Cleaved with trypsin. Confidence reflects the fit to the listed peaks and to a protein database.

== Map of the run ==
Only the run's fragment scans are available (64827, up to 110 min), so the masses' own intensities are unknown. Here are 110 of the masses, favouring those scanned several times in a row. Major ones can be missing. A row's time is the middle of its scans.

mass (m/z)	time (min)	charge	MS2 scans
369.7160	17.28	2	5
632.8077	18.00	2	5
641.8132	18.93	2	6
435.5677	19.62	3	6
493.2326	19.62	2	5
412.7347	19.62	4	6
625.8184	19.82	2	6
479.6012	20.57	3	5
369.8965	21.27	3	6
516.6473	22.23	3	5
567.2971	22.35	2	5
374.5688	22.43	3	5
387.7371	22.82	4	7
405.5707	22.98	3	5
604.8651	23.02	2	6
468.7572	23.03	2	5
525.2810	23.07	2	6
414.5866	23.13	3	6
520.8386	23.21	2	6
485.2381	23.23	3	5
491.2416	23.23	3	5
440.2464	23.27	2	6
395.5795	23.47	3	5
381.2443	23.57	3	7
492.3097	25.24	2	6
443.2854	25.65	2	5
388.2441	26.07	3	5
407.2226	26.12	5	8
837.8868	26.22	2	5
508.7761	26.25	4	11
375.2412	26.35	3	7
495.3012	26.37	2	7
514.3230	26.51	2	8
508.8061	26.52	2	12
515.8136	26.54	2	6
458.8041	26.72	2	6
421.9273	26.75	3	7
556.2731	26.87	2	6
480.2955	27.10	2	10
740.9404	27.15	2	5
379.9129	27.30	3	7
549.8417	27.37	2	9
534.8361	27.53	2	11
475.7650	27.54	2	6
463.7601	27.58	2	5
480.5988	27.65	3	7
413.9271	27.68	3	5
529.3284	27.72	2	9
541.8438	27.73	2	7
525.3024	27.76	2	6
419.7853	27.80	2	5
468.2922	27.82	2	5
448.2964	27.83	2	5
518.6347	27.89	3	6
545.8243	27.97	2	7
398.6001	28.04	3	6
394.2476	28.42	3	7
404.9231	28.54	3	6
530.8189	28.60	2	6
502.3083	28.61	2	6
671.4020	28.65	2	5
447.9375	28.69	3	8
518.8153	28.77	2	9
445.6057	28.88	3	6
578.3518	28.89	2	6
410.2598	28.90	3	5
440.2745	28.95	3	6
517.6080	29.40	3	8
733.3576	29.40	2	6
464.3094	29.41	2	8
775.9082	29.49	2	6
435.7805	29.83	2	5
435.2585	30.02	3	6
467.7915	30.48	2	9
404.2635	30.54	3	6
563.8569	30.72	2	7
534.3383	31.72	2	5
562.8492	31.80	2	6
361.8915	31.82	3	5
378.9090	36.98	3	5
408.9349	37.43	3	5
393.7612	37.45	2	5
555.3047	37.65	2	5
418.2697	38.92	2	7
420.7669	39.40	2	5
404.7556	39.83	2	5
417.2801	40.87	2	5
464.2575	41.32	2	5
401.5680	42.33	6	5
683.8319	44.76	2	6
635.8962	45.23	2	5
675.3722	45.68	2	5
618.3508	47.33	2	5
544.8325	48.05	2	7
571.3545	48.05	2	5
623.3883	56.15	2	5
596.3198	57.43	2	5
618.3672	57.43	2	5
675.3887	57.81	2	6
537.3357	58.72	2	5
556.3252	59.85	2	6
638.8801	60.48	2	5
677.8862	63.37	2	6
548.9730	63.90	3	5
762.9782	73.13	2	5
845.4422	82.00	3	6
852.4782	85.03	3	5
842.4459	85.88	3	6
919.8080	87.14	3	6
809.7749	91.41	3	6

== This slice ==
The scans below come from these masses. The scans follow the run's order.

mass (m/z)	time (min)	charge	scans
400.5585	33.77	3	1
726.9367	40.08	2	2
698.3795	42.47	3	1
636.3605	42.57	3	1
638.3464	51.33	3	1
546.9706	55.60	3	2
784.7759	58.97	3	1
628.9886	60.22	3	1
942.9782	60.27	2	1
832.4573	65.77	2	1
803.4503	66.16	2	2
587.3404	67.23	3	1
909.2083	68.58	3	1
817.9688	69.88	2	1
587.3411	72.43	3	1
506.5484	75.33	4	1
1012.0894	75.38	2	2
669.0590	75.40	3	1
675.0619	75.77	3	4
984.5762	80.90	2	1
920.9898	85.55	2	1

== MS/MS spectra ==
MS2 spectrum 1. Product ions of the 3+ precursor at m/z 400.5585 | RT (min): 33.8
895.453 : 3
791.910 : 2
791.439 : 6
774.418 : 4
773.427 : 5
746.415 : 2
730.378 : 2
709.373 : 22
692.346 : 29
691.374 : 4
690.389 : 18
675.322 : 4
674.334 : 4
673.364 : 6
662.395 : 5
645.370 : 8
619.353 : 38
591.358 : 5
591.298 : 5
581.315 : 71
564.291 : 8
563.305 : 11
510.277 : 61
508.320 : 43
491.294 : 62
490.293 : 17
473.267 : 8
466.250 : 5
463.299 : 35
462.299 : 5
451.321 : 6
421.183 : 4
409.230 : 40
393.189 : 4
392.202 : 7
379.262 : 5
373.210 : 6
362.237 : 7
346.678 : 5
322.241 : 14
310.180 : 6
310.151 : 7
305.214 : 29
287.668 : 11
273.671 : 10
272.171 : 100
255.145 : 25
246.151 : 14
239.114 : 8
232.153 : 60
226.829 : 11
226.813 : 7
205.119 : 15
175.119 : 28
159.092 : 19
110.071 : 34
Shortlist:
1) [TMTpro]-WQATHPR (almost certain)
Labelled peaks: 272.171 = y2, 581.315 = y5, 491.294 = b1, 510.277 = y4, 409.230 = y3, 619.353 = b2, 463.299 = a1, 110.071 = immonium H, 692.346 = y6-NH3, 305.214 = cleaved tag, 175.119 = y1, 255.145 = y2-NH3, 709.373 = y6, 159.092 = immonium W, 690.389 = b3, 205.119 = y3++, 563.305 = y5-H2O, 239.114 = int(TH), 564.291 = y5-NH3, 310.151 = int(ATH), 392.202 = y3-NH3, 673.364 = b3-NH3, 791.439 = b4, 591.358 = a2, 773.427 = b4-H2O, 346.678 = y6-NH3++, 662.395 = a3

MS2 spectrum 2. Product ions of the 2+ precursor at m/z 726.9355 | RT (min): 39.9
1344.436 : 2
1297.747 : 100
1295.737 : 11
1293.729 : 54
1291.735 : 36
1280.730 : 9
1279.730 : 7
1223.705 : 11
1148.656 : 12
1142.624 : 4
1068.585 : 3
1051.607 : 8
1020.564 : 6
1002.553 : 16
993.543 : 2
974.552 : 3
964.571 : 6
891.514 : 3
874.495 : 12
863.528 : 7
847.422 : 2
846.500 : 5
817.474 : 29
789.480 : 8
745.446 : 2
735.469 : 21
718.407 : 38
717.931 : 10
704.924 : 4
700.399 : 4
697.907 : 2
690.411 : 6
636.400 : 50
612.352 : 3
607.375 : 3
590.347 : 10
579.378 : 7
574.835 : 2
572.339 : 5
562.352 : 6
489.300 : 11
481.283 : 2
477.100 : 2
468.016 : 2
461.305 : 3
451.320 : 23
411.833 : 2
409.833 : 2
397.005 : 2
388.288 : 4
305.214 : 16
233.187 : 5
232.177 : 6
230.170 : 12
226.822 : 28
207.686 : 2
Shortlist:
1) [TMTpro]-PSTQVGQK[TMTpro] (almost certain)
Labelled peaks: 636.400 = y3, 718.407 = b4, 817.474 = b5, 451.320 = y1, 735.469 = y4, 1002.553 = b7, 305.214 = cleaved tag, 874.495 = b6, 489.300 = b2, 717.931 = precursor-H2O++, 590.347 = b3, 789.480 = a5, 1051.607 = y7, 863.528 = y5, 579.378 = y2, 964.571 = y6, 562.352 = a3, 690.411 = a4, 846.500 = y5-NH3, 572.339 = b3-H2O, 700.399 = b4-H2O, 461.305 = a2

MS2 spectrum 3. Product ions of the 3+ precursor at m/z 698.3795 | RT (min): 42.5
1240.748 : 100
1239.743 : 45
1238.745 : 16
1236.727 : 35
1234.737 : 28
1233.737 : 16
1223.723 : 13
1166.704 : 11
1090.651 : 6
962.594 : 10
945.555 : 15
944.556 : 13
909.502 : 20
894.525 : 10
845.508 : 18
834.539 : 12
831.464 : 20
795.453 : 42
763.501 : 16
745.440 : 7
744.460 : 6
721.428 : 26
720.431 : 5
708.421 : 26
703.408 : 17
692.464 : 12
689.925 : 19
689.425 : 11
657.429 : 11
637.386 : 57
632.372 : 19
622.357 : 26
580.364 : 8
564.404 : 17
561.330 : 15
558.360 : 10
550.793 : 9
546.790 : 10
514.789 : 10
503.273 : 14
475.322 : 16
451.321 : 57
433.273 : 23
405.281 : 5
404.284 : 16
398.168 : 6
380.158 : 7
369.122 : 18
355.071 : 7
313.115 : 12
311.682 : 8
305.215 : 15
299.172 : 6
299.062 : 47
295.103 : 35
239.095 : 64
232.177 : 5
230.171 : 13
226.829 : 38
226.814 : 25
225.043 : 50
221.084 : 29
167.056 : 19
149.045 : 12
Shortlist: none found
Several fragments fit a peptide of similar m/z: [TMTpro]-QQAAQLK[TMTpro] (2+), giving 451.321 = y1, 561.330 = b2, 564.404 = y2, 632.372 = b3, 692.464 = y3, 703.408 = b4, 763.501 = y4, 831.464 = b5, 834.539 = y5, 962.594 = y6

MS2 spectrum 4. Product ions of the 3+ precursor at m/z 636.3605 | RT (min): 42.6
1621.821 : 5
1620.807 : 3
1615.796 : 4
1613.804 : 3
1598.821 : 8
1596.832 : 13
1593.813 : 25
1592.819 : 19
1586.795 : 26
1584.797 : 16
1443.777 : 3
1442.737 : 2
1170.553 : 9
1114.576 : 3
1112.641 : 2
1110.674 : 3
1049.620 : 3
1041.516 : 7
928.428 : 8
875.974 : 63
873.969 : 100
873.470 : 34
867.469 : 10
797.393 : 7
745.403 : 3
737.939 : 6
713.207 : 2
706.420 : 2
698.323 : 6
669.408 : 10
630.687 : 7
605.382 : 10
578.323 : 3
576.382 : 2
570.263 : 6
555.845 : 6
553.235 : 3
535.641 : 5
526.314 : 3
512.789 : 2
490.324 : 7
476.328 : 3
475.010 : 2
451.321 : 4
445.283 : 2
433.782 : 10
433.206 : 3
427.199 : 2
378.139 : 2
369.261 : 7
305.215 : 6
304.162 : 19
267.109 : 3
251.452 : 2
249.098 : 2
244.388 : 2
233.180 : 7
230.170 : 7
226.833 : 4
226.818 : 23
Shortlist:
1) [TMTpro]-K[TMTpro]ELMVQHEER (almost certain)
Labelled peaks: 304.162 = y2, 669.408 = b6++, 433.782 = b2++, 605.382 = b5++, 1170.553 = y9, 928.428 = y7, 630.687 = precursor-NH3+++, 797.393 = y6, 490.324 = b3++, 1041.516 = y8, 369.261 = b1++, 305.215 = cleaved tag, 570.263 = y4, 555.845 = b4++, 737.939 = b7++, 698.323 = y5, 553.235 = y4-NH3, 433.206 = y3, 1110.674 = b4

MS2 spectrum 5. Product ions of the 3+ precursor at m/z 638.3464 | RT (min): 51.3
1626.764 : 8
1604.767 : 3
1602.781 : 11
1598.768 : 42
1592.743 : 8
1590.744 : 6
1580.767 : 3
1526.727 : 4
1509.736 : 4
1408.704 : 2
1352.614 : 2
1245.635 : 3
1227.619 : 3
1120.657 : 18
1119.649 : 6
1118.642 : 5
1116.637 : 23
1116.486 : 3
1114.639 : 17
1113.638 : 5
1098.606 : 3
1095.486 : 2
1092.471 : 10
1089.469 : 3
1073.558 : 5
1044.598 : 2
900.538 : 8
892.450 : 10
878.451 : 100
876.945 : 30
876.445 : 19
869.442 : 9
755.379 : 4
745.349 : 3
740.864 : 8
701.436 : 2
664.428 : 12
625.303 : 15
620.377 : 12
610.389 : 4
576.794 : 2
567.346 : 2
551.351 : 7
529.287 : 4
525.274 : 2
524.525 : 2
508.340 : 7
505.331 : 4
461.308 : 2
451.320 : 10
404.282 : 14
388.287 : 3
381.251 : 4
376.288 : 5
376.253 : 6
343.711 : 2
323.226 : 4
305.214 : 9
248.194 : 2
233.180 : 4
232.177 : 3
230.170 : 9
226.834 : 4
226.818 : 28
Shortlist:
1) [TMTpro]-VTYTAGGSADGVGK[TMTpro], carrying a sodium ion in place of a proton (+21.982 Da) at an undetermined site (about even)
Labelled peaks: 404.282 = b1, 664.428 = y4, 451.320 = y1, 305.214 = cleaved tag, 508.340 = y2, 376.288 = a1, 1073.558 = y9, 755.379 = y13++, 1509.736 = y13, 505.331 = b2, 1227.619 = y11-H2O, 1245.635 = y11, 1408.704 = y12

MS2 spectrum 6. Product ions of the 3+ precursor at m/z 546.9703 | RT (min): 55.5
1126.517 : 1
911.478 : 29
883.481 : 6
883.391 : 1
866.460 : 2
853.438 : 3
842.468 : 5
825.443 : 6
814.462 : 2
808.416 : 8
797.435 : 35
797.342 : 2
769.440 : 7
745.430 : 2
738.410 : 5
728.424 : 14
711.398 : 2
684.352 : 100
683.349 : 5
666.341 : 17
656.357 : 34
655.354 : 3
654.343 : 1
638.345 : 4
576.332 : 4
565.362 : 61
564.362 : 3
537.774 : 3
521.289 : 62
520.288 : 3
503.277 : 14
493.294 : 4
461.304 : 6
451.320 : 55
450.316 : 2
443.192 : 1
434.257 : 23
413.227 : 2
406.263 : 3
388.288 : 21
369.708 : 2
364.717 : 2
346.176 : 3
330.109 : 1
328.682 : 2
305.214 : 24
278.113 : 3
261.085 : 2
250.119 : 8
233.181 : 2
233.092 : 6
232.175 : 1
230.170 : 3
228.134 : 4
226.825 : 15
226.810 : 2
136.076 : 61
Shortlist:
1) [TMTpro]-ESYLNYNK[TMTpro] (almost certain)
Labelled peaks: 684.352 = b3, 521.289 = b2, 565.362 = y2, 136.076 = immonium Y, 451.320 = y1, 797.435 = b4, 656.357 = a3, 911.478 = b5, 305.214 = cleaved tag, 434.257 = b1, 666.341 = b3-H2O, 728.424 = y3, 503.277 = b2-H2O, 250.119 = int(NY-CO), 769.440 = a4, 825.443 = y4-NH3, 883.481 = a5, 842.468 = y4, 228.134 = int(LN), 493.294 = a2, 406.263 = a1, 278.113 = int(NY), 711.398 = y3-NH3, 364.717 = y3++, 413.227 = y4-NH3++

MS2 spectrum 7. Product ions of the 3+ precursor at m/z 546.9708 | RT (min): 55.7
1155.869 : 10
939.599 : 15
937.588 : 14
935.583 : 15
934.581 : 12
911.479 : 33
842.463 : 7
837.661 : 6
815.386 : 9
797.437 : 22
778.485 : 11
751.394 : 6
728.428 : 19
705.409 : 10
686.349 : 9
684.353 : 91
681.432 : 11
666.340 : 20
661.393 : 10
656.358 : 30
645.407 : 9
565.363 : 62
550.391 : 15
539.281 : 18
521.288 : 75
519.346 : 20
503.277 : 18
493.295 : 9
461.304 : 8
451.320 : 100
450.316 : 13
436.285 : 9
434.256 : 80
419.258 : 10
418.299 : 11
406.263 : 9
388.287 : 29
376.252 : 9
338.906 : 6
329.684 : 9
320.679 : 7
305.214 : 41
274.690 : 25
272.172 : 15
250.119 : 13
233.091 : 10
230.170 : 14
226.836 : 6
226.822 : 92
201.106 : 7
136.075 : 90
Same precursor as scan 6 and at about the same time. Shared peaks include that scan's b2, b3, b4, b5, y1, y2, y3 and y4.
Shortlist:
1) [TMTpro]-ESYLNYNK[TMTpro] (almost certain)
Labelled peaks: 451.320 = y1, 684.353 = b3, 136.075 = immonium Y, 434.256 = b1, 521.288 = b2, 565.363 = y2, 305.214 = cleaved tag, 911.479 = b5, 656.358 = a3, 797.437 = b4, 666.340 = b3-H2O, 728.428 = y3, 503.277 = b2-H2O, 406.263 = a1, 493.295 = a2, 842.463 = y4

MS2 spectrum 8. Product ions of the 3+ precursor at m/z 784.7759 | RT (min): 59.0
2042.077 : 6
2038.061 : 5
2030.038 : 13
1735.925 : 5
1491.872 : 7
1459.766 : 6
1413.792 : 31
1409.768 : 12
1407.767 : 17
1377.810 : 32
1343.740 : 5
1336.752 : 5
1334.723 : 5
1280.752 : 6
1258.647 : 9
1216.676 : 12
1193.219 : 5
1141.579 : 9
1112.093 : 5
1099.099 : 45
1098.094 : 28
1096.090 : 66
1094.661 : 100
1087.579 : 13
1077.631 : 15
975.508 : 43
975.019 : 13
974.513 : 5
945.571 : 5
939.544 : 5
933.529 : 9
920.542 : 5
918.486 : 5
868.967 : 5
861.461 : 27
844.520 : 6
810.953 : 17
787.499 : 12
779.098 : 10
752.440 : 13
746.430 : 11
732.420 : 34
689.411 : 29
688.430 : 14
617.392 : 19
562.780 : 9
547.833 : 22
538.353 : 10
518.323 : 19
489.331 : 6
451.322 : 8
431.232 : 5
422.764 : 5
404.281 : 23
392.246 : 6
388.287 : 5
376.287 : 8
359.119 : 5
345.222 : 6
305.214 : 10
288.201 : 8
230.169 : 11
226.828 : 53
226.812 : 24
Shortlist:
1) [TMTpro]-VNVDENPSVPGK[TMTpro]YGIR (almost certain)
Labelled peaks: 1094.661 = y7, 975.508 = b6, 732.420 = b4, 1377.810 = y10, 689.411 = y10++, 861.461 = b5, 404.281 = b1, 547.833 = y7++, 617.392 = b3, 518.323 = b2, 810.953 = y12++, 1077.631 = y7-NH3, 975.019 = y15++, 746.430 = y11++, 779.098 = precursor-NH3+++, 305.214 = cleaved tag, 1141.579 = b8-H2O, 1258.647 = b9, 376.287 = a1, 288.201 = y2, 345.222 = y3, 1280.752 = y9, 920.542 = int(PGK[TMTpro]YGI), 359.119 = int(DEN), 1735.925 = y13

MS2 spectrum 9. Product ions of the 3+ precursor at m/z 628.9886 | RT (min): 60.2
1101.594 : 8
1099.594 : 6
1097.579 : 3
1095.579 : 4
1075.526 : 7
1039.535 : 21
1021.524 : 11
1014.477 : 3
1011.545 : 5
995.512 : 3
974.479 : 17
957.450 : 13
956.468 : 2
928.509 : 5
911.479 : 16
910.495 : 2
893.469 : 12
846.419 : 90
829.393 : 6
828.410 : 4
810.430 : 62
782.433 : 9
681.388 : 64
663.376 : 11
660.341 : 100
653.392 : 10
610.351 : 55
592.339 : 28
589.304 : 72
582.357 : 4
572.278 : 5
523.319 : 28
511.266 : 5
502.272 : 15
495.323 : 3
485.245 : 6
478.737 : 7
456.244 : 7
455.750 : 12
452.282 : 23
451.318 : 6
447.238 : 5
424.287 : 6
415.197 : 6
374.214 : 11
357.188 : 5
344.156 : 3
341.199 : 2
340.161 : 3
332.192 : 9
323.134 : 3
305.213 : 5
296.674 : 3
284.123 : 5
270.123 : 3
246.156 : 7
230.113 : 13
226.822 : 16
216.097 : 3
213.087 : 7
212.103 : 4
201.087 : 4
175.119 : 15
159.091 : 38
Shortlist:
1) [TMTpro]-FASAETQWASQQAR (almost certain)
Labelled peaks: 660.341 = y6, 846.419 = y7, 589.304 = y5, 681.388 = b4, 810.430 = b5, 610.351 = b3, 159.091 = immonium W, 523.319 = b2, 592.339 = b3-H2O, 452.282 = b1, 1039.535 = b7, 974.479 = y8, 911.479 = b6, 502.272 = y4, 175.119 = y1, 957.450 = y8-NH3, 230.113 = int(TQ), 893.469 = b6-H2O, 663.376 = b4-H2O, 374.214 = y3, 1021.524 = b7-H2O, 653.392 = a4, 782.433 = a5, 246.156 = y2, 478.737 = y8-H2O++, 1075.526 = y9, 485.245 = y4-NH3, 415.197 = y7-NH3++, 829.393 = y7-NH3, 424.287 = a1, 1011.545 = a7, 572.278 = y5-NH3, 305.213 = cleaved tag, 357.188 = y3-NH3, 828.410 = y7-H2O, 212.103 = int(TQ-H2O), 201.087 = int(AE), 582.357 = a3, 495.323 = a2, 216.097 = int(SQ), 344.156 = int(SQQ), 956.468 = y8-H2O

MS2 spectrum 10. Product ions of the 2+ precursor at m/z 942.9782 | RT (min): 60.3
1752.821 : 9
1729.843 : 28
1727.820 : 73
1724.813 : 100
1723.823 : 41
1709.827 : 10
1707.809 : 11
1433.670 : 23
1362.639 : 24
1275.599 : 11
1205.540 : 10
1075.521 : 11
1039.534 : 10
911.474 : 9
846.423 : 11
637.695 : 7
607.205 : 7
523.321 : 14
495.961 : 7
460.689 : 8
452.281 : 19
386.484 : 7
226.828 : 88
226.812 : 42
The same neutral mass as scan 9, at another charge and at about the same time. The peaks in common include scan 9's b1, b2, b6, b7, y7 and y9.
Shortlist:
1) [TMTpro]-FASAETQWASQQAR (highly likely)
Labelled peaks: 1362.639 = y12, 1433.670 = y13, 452.281 = b1, 523.321 = b2, 1275.599 = y11, 1075.521 = y9, 846.423 = y7, 1039.534 = b7, 911.474 = b6

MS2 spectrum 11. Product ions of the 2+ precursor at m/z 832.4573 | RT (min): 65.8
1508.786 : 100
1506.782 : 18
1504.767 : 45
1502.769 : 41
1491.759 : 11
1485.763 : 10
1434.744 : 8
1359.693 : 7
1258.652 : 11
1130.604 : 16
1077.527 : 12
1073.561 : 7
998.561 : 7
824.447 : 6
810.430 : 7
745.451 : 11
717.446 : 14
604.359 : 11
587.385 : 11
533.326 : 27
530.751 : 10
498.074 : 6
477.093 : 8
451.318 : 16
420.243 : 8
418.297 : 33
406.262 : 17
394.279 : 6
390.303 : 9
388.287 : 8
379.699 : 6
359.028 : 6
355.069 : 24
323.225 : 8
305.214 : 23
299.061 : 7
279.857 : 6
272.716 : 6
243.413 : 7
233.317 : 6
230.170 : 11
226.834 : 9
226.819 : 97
Shortlist:
1) [TMTpro]-TQGNWGEVVLTR (highly likely)
Labelled peaks: 305.214 = cleaved tag, 406.262 = b1, 1130.604 = y10, 1077.527 = b7, 1258.652 = y11, 587.385 = y5, 1073.561 = y9

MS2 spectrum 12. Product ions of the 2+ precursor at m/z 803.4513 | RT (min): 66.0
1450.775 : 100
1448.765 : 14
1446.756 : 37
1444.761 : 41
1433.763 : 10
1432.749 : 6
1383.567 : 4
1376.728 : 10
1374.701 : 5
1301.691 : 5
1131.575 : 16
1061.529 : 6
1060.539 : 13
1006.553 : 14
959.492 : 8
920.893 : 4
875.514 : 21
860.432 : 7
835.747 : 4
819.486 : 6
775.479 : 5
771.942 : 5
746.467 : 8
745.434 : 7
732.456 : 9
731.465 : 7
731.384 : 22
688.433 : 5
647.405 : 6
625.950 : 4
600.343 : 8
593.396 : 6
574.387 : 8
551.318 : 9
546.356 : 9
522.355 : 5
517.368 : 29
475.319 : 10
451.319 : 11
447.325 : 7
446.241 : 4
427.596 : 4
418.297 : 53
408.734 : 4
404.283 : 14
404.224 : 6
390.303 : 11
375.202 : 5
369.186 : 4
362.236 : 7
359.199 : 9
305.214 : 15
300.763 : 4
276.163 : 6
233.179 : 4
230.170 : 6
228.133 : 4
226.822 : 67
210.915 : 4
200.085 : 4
Shortlist:
1) [TMTpro]-GLATVEMPVATGR (almost certain)
Labelled peaks: 731.384 = y7, 875.514 = b6, 1131.575 = y11, 305.214 = cleaved tag, 1006.553 = b7, 1060.539 = y10, 475.319 = b2, 546.356 = b3, 600.343 = y6, 959.492 = y9, 746.467 = b5, 860.432 = y8, 362.236 = b1, 447.325 = a2, 404.224 = y4, 647.405 = b4

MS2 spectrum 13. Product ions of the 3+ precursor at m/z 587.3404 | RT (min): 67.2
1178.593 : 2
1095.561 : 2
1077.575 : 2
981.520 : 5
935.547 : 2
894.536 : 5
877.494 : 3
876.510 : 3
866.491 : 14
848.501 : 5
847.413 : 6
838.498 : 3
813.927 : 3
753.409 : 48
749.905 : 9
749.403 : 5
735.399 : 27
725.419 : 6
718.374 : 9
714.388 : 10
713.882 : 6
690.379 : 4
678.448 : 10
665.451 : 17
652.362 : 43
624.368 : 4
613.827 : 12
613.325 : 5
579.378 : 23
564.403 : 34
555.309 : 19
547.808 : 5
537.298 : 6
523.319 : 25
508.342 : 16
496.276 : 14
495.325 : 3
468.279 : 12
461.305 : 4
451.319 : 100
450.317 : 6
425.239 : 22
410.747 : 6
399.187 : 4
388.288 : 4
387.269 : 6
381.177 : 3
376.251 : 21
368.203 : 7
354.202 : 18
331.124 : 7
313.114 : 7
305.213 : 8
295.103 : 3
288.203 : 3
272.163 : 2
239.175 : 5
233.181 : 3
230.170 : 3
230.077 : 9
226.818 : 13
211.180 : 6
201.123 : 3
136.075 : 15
Shortlist:
1) [TMTpro]-AFETLN[Deamidated]NTIK[TMTpro] (highly likely)
2) [TMTpro]-AFETLNN[Deamidated]TIK[TMTpro] (less likely)
Positional isomers that this scan does not fully resolve.
Labelled peaks for the leading candidate: 451.319 = y1, 753.409 = b4, 652.362 = b3, 564.403 = y2, 735.399 = b4-H2O, 523.319 = b2, 376.251 = b1, 665.451 = y3, 866.491 = b5, 230.077 = int(N[Deamidated]N), 305.213 = cleaved tag, 313.114 = int(N[Deamidated]NT-H2O), 331.124 = int(N[Deamidated]NT), 725.419 = a4, 981.520 = b6, 624.368 = a3, 877.494 = y5-NH3, 838.498 = a5, 495.325 = a2, 876.510 = y5-H2O, 1095.561 = b7, 1178.593 = b8-H2O

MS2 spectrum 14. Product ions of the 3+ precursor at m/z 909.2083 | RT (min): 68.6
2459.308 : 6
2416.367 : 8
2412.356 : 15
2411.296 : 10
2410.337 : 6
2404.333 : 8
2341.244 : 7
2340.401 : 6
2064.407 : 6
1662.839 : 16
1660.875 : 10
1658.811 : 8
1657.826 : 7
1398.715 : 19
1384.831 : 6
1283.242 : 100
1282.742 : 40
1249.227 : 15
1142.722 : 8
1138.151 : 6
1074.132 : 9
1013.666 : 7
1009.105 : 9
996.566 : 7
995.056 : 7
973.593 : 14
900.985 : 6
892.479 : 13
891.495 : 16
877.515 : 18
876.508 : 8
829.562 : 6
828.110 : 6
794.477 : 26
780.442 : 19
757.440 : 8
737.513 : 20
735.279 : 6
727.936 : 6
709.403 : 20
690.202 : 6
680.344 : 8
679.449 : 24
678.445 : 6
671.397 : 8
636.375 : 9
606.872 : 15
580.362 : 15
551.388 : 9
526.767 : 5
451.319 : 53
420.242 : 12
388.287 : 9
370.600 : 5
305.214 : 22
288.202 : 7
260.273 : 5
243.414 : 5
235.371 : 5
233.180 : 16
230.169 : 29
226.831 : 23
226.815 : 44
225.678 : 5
Shortlist:
1) [TMTpro]-K[TMTpro]YIEEIEK[TMTpro]AEEK[TMTpro] (almost certain)
Labelled peaks: 451.319 = y1, 305.214 = cleaved tag, 709.403 = y3, 737.513 = b1, 780.442 = y4, 580.362 = y2, 606.872 = y5++, 973.593 = b8++, 1009.105 = b9++, 636.375 = b5++, 757.440 = b7++, 671.397 = y6++, 1013.666 = b3, 995.056 = y11++, 1138.151 = b11++, 1384.831 = b6, 727.936 = y7++

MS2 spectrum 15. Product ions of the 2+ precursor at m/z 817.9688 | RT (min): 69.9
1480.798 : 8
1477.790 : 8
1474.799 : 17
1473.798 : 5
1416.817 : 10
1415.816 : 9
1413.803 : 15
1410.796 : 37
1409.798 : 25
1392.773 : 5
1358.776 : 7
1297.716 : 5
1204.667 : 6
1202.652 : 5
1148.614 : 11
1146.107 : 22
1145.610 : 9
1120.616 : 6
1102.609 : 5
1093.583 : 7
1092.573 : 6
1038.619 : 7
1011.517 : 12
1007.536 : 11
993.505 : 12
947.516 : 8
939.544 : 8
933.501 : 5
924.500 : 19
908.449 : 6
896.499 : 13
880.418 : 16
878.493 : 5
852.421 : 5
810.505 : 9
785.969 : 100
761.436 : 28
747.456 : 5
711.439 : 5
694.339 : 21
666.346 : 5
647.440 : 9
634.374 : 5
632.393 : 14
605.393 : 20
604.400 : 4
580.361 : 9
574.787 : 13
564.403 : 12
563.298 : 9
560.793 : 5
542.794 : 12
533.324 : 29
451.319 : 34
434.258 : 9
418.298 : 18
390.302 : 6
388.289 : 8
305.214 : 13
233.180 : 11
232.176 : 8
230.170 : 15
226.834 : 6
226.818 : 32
Shortlist:
1) [TMTpro]-LDVEYM[Oxidation]IK[TMTpro] (almost certain)
Labelled peaks: 785.969 = precursor-CH4SO++, 451.319 = y1, 533.324 = b2, 761.436 = b4, 924.500 = b5, 418.298 = b1, 632.393 = b3, 305.214 = cleaved tag, 896.499 = a5, 564.403 = y2, 1007.536 = b6-CH4SO, 647.440 = y3-CH4SO, 810.505 = y4-CH4SO, 939.544 = y5-CH4SO, 1038.619 = y6-CH4SO, 1120.616 = b7-CH4SO, 390.302 = a1, 711.439 = y3, 1102.609 = y6, 604.400 = a3

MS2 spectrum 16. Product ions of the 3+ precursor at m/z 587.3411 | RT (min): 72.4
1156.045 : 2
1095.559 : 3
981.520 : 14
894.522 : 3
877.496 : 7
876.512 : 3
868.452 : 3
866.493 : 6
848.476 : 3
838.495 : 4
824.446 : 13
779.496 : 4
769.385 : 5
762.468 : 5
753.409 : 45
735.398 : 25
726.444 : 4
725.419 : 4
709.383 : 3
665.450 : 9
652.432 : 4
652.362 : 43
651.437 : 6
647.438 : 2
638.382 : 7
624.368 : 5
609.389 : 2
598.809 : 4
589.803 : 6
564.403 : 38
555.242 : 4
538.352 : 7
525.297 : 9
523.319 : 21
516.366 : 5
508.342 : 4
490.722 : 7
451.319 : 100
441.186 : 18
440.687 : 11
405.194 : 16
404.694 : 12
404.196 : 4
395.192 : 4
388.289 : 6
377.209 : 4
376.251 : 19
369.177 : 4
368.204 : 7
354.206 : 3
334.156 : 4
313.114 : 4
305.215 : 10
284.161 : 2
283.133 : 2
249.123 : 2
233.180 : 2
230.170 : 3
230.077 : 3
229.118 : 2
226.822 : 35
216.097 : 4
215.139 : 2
The same precursor as scan 13, but 5 min later. Recurring here: scan 13's b3, b4, b5, b6, b7, y1, y2 and y3.
Shortlist:
1) [TMTpro]-AFETLN[Deamidated]NTIK[TMTpro] (almost certain)
Labelled peaks: 451.319 = y1, 753.409 = b4, 652.362 = b3, 564.403 = y2, 735.398 = b4-H2O, 523.319 = b2, 376.251 = b1, 981.520 = b6, 305.215 = cleaved tag, 665.450 = y3, 877.496 = y5-NH3, 866.493 = b5, 762.468 = y4-NH3, 624.368 = a3, 779.496 = y4, 725.419 = a4, 216.097 = int(NT), 838.495 = a5, 876.512 = y5-H2O, 894.522 = y5, 848.476 = b5-H2O, 1095.559 = b7, 230.077 = int(N[Deamidated]N), 229.118 = int(LN[Deamidated]), 215.139 = int(TL), 647.438 = y3-H2O

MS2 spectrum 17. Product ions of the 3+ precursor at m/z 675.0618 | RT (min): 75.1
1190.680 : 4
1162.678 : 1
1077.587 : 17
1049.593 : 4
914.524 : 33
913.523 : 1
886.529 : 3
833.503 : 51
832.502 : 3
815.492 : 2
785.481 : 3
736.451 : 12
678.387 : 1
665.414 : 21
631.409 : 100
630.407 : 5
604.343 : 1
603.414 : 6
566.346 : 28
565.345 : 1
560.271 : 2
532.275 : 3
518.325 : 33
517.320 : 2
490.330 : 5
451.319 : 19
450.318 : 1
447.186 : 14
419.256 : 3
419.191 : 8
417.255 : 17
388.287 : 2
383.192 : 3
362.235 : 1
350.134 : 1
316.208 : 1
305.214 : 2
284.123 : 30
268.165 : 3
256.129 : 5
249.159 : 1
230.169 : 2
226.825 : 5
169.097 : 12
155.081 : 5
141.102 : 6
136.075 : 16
Shortlist:
1) [TMTpro]-GGVIPGEYIPAVDK[TMTpro] (almost certain)
Labelled peaks: 631.409 = b4, 833.503 = y5, 518.325 = b3, 914.524 = b7, 284.123 = int(PGE), 566.346 = y2, 665.414 = y3, 451.319 = y1, 417.255 = y5++, 1077.587 = b8, 136.075 = immonium Y, 447.186 = int(PGEY), 736.451 = y4, 169.097 = int(PA), 603.414 = a4, 141.102 = int(PA-CO), 490.330 = a3, 155.081 = int(PG), 1190.680 = b9, 1049.593 = a8, 785.481 = b6, 268.165 = int(IPG), 419.256 = b2, 886.529 = a7, 383.192 = int(PAVD), 305.214 = cleaved tag, 560.271 = int(PGEYI), 815.492 = y5-H2O, 350.134 = int(GEY), 362.235 = b1, 1162.678 = a9

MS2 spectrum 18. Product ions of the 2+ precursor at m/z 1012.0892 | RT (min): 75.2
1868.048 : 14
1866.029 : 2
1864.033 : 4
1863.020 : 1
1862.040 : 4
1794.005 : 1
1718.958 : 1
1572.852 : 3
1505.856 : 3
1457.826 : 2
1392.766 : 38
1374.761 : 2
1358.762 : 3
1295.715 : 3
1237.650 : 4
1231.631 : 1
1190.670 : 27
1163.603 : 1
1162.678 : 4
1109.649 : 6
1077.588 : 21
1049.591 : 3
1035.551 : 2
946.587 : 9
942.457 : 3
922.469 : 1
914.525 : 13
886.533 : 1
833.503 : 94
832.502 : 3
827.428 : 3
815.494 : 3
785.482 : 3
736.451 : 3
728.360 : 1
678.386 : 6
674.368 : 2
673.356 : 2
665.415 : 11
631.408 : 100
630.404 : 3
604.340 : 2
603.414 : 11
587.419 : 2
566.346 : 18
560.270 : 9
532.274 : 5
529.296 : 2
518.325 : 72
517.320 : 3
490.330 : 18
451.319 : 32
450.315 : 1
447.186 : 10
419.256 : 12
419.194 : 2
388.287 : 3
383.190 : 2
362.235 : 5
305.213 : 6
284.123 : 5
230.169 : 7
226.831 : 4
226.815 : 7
The same neutral mass as scan 17, in a different charge state and at about the same time. Recurring here: that scan's b7, b8, b9, y1, y2, y3, y4 and y5.
Shortlist:
1) [TMTpro]-GGVIPGEYIPAVDK[TMTpro] (almost certain)
Labelled peaks: 631.408 = b4, 833.503 = y5, 518.325 = b3, 1392.766 = y10, 451.319 = y1, 1190.670 = b9, 1077.588 = b8, 566.346 = y2, 490.330 = a3, 914.525 = b7, 419.256 = b2, 603.414 = a4, 665.415 = y3, 447.186 = int(PGEY), 946.587 = y6, 560.270 = int(PGEYI), 1109.649 = y7, 305.213 = cleaved tag, 362.235 = b1, 284.123 = int(PGE), 1162.678 = a9, 1049.591 = a8, 736.451 = y4, 1505.856 = y11, 815.494 = y5-H2O, 1572.852 = b13, 785.482 = b6, 1295.715 = y9, 1358.762 = b11, 383.190 = int(PAVD), 1457.826 = b12, 1374.761 = y10-H2O, 886.533 = a7

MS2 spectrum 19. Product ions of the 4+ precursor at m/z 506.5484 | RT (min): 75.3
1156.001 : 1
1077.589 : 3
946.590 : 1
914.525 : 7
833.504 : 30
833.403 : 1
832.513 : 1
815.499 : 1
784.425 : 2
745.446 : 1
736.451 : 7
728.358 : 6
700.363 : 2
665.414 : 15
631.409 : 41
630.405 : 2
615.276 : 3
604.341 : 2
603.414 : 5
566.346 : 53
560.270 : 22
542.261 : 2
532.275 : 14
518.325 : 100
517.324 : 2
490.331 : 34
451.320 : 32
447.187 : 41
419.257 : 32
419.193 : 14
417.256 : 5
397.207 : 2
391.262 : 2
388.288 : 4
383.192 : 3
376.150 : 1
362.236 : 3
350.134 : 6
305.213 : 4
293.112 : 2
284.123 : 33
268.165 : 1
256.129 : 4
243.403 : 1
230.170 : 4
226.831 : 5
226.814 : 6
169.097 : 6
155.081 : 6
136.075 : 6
Same neutral mass as scan 18, in a different charge state and at about the same time. Recurring here: that scan's b7, b8, y1, y2, y3, y4, y5 and y6.
Shortlist:
1) [TMTpro]-GGVIPGEYIPAVDK[TMTpro] (almost certain)
Labelled peaks: 518.325 = b3, 566.346 = y2, 631.409 = b4, 447.187 = int(PGEY), 490.331 = a3, 284.123 = int(PGE), 419.257 = b2, 451.320 = y1, 833.504 = y5, 560.270 = int(PGEYI), 665.414 = y3, 736.451 = y4, 914.525 = b7, 136.075 = immonium Y, 169.097 = int(PA), 350.134 = int(GEY), 155.081 = int(PG), 603.414 = a4, 417.256 = y5++, 305.213 = cleaved tag, 383.192 = int(PAVD), 362.236 = b1, 1077.589 = b8, 293.112 = int(EY), 391.262 = a2, 397.207 = int(IPGE), 268.165 = int(IPG), 815.499 = y5-H2O, 946.590 = y6

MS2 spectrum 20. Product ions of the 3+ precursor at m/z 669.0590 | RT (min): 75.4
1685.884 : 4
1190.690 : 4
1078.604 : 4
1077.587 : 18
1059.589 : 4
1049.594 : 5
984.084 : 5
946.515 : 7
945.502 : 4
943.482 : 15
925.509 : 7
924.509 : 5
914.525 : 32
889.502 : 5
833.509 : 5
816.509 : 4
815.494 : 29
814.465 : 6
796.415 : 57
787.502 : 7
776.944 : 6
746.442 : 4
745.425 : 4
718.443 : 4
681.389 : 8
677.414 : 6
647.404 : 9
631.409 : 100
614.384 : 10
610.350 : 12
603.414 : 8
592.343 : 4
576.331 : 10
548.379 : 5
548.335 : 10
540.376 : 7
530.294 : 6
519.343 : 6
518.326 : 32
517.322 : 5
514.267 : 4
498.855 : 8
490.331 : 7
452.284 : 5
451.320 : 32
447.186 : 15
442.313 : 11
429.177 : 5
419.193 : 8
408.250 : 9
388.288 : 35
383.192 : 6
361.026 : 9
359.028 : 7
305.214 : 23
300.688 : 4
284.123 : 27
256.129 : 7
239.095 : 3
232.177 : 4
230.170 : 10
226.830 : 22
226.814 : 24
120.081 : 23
Compared with scan 17, this peptide measures about 18.01 Da lighter. Recurring here: that scan's b3, b4, b7, b8 and y1. Shifted by that mass, divided by the ion's charge: scan 17's y2 to 548.335, y3 to 647.404, y4 to 718.443, y5 to 815.494, y5++ to 408.250.
Shortlist:
1) [TMTpro]-GGVIPGEYIPAVD[Dehydrated]K[TMTpro] (highly likely)
Labelled peaks: 631.409 = b4, 914.525 = b7, 518.326 = b3, 451.320 = y1, 815.494 = y5, 284.123 = int(PGE), 305.214 = cleaved tag, 1077.587 = b8, 447.186 = int(PGEY), 548.335 = y2, 647.404 = y3, 408.250 = y5++, 603.414 = a4, 490.331 = a3, 1049.594 = a8, 718.443 = y4

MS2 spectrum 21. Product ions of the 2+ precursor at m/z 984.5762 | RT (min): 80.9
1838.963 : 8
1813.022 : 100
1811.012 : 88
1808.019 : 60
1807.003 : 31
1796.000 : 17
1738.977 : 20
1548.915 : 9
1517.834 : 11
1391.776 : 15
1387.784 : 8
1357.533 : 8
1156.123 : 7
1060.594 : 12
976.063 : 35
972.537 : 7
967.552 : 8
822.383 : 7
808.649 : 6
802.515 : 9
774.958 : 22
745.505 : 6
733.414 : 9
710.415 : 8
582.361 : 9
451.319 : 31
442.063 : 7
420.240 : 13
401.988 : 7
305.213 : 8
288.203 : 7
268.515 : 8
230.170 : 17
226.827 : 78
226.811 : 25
Shortlist:
1) [TMTpro]-DIIREELAAAMK[TMTpro] (highly likely)
Labelled peaks: 976.063 = precursor-NH3++, 451.319 = y1, 774.958 = y11++, 420.240 = b1, 1060.594 = b6, 1517.834 = b11, 802.515 = b4, 582.361 = y2, 1548.915 = y11, 305.213 = cleaved tag

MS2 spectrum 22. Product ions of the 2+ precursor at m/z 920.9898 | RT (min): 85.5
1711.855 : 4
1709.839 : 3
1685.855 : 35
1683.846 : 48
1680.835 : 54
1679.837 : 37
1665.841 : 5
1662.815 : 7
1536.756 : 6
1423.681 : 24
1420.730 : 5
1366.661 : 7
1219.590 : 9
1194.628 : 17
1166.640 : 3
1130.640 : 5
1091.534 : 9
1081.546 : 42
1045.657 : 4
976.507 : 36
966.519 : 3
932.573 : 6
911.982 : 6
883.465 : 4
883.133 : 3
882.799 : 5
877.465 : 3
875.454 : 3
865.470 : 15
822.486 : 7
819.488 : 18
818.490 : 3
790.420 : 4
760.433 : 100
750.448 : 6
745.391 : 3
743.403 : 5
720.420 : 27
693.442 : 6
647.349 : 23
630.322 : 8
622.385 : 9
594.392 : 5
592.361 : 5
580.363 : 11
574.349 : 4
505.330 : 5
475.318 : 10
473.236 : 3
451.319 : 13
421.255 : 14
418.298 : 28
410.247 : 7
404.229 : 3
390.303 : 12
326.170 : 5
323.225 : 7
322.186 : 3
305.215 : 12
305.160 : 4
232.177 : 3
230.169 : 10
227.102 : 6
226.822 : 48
Shortlist:
1) [TMTpro]-LGFQDTDLPEVFR (almost certain)
Labelled peaks: 760.433 = y6, 1081.546 = b7, 976.507 = y8, 418.298 = b1, 1423.681 = y12, 647.349 = y5, 1194.628 = b8, 865.470 = b5, 421.255 = y3, 390.303 = a1, 305.215 = cleaved tag, 475.318 = b2, 1219.590 = y10, 622.385 = b3, 1091.534 = y9, 630.322 = y5-NH3, 1366.661 = y11, 911.982 = precursor-H2O++, 227.102 = int(PE), 750.448 = b4, 326.170 = int(DLP), 743.403 = y6-NH3, 594.392 = a3, 1420.730 = b10, 305.160 = y2-NH3, 875.454 = y7, 322.186 = y2, 966.519 = b6, 473.236 = int(PEVF), 1166.640 = a8, 404.229 = y3-NH3

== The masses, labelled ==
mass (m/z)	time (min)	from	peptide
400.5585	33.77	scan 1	[TMTpro]-WQATHPR
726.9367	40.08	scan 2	[TMTpro]-PSTQVGQK[TMTpro]
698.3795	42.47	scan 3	no label
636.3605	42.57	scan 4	[TMTpro]-K[TMTpro]ELMVQHEER
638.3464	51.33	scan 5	[TMTpro]-VTYTAGGSADGVGK[TMTpro] plus a sodium ion in place of a proton (+21.982 Da), site not determined (only a guess)
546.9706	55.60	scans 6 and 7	[TMTpro]-ESYLNYNK[TMTpro]
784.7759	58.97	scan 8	[TMTpro]-VNVDENPSVPGK[TMTpro]YGIR
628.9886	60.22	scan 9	[TMTpro]-FASAETQWASQQAR
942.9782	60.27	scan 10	[TMTpro]-FASAETQWASQQAR
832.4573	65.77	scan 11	[TMTpro]-TQGNWGEVVLTR
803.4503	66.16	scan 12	[TMTpro]-GLATVEMPVATGR
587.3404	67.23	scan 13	[TMTpro]-AFETLN[Deamidated]NTIK[TMTpro] (site uncertain)
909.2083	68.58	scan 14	[TMTpro]-K[TMTpro]YIEEIEK[TMTpro]AEEK[TMTpro]
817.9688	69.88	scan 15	[TMTpro]-LDVEYM[Oxidation]IK[TMTpro]
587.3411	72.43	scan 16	[TMTpro]-AFETLN[Deamidated]NTIK[TMTpro]
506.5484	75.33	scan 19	[TMTpro]-GGVIPGEYIPAVDK[TMTpro]
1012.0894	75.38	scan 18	[TMTpro]-GGVIPGEYIPAVDK[TMTpro]
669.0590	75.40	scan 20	[TMTpro]-GGVIPGEYIPAVD[Dehydrated]K[TMTpro]
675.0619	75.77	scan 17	[TMTpro]-GGVIPGEYIPAVDK[TMTpro]
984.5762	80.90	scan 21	[TMTpro]-DIIREELAAAMK[TMTpro]
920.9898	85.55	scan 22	[TMTpro]-LGFQDTDLPEVFR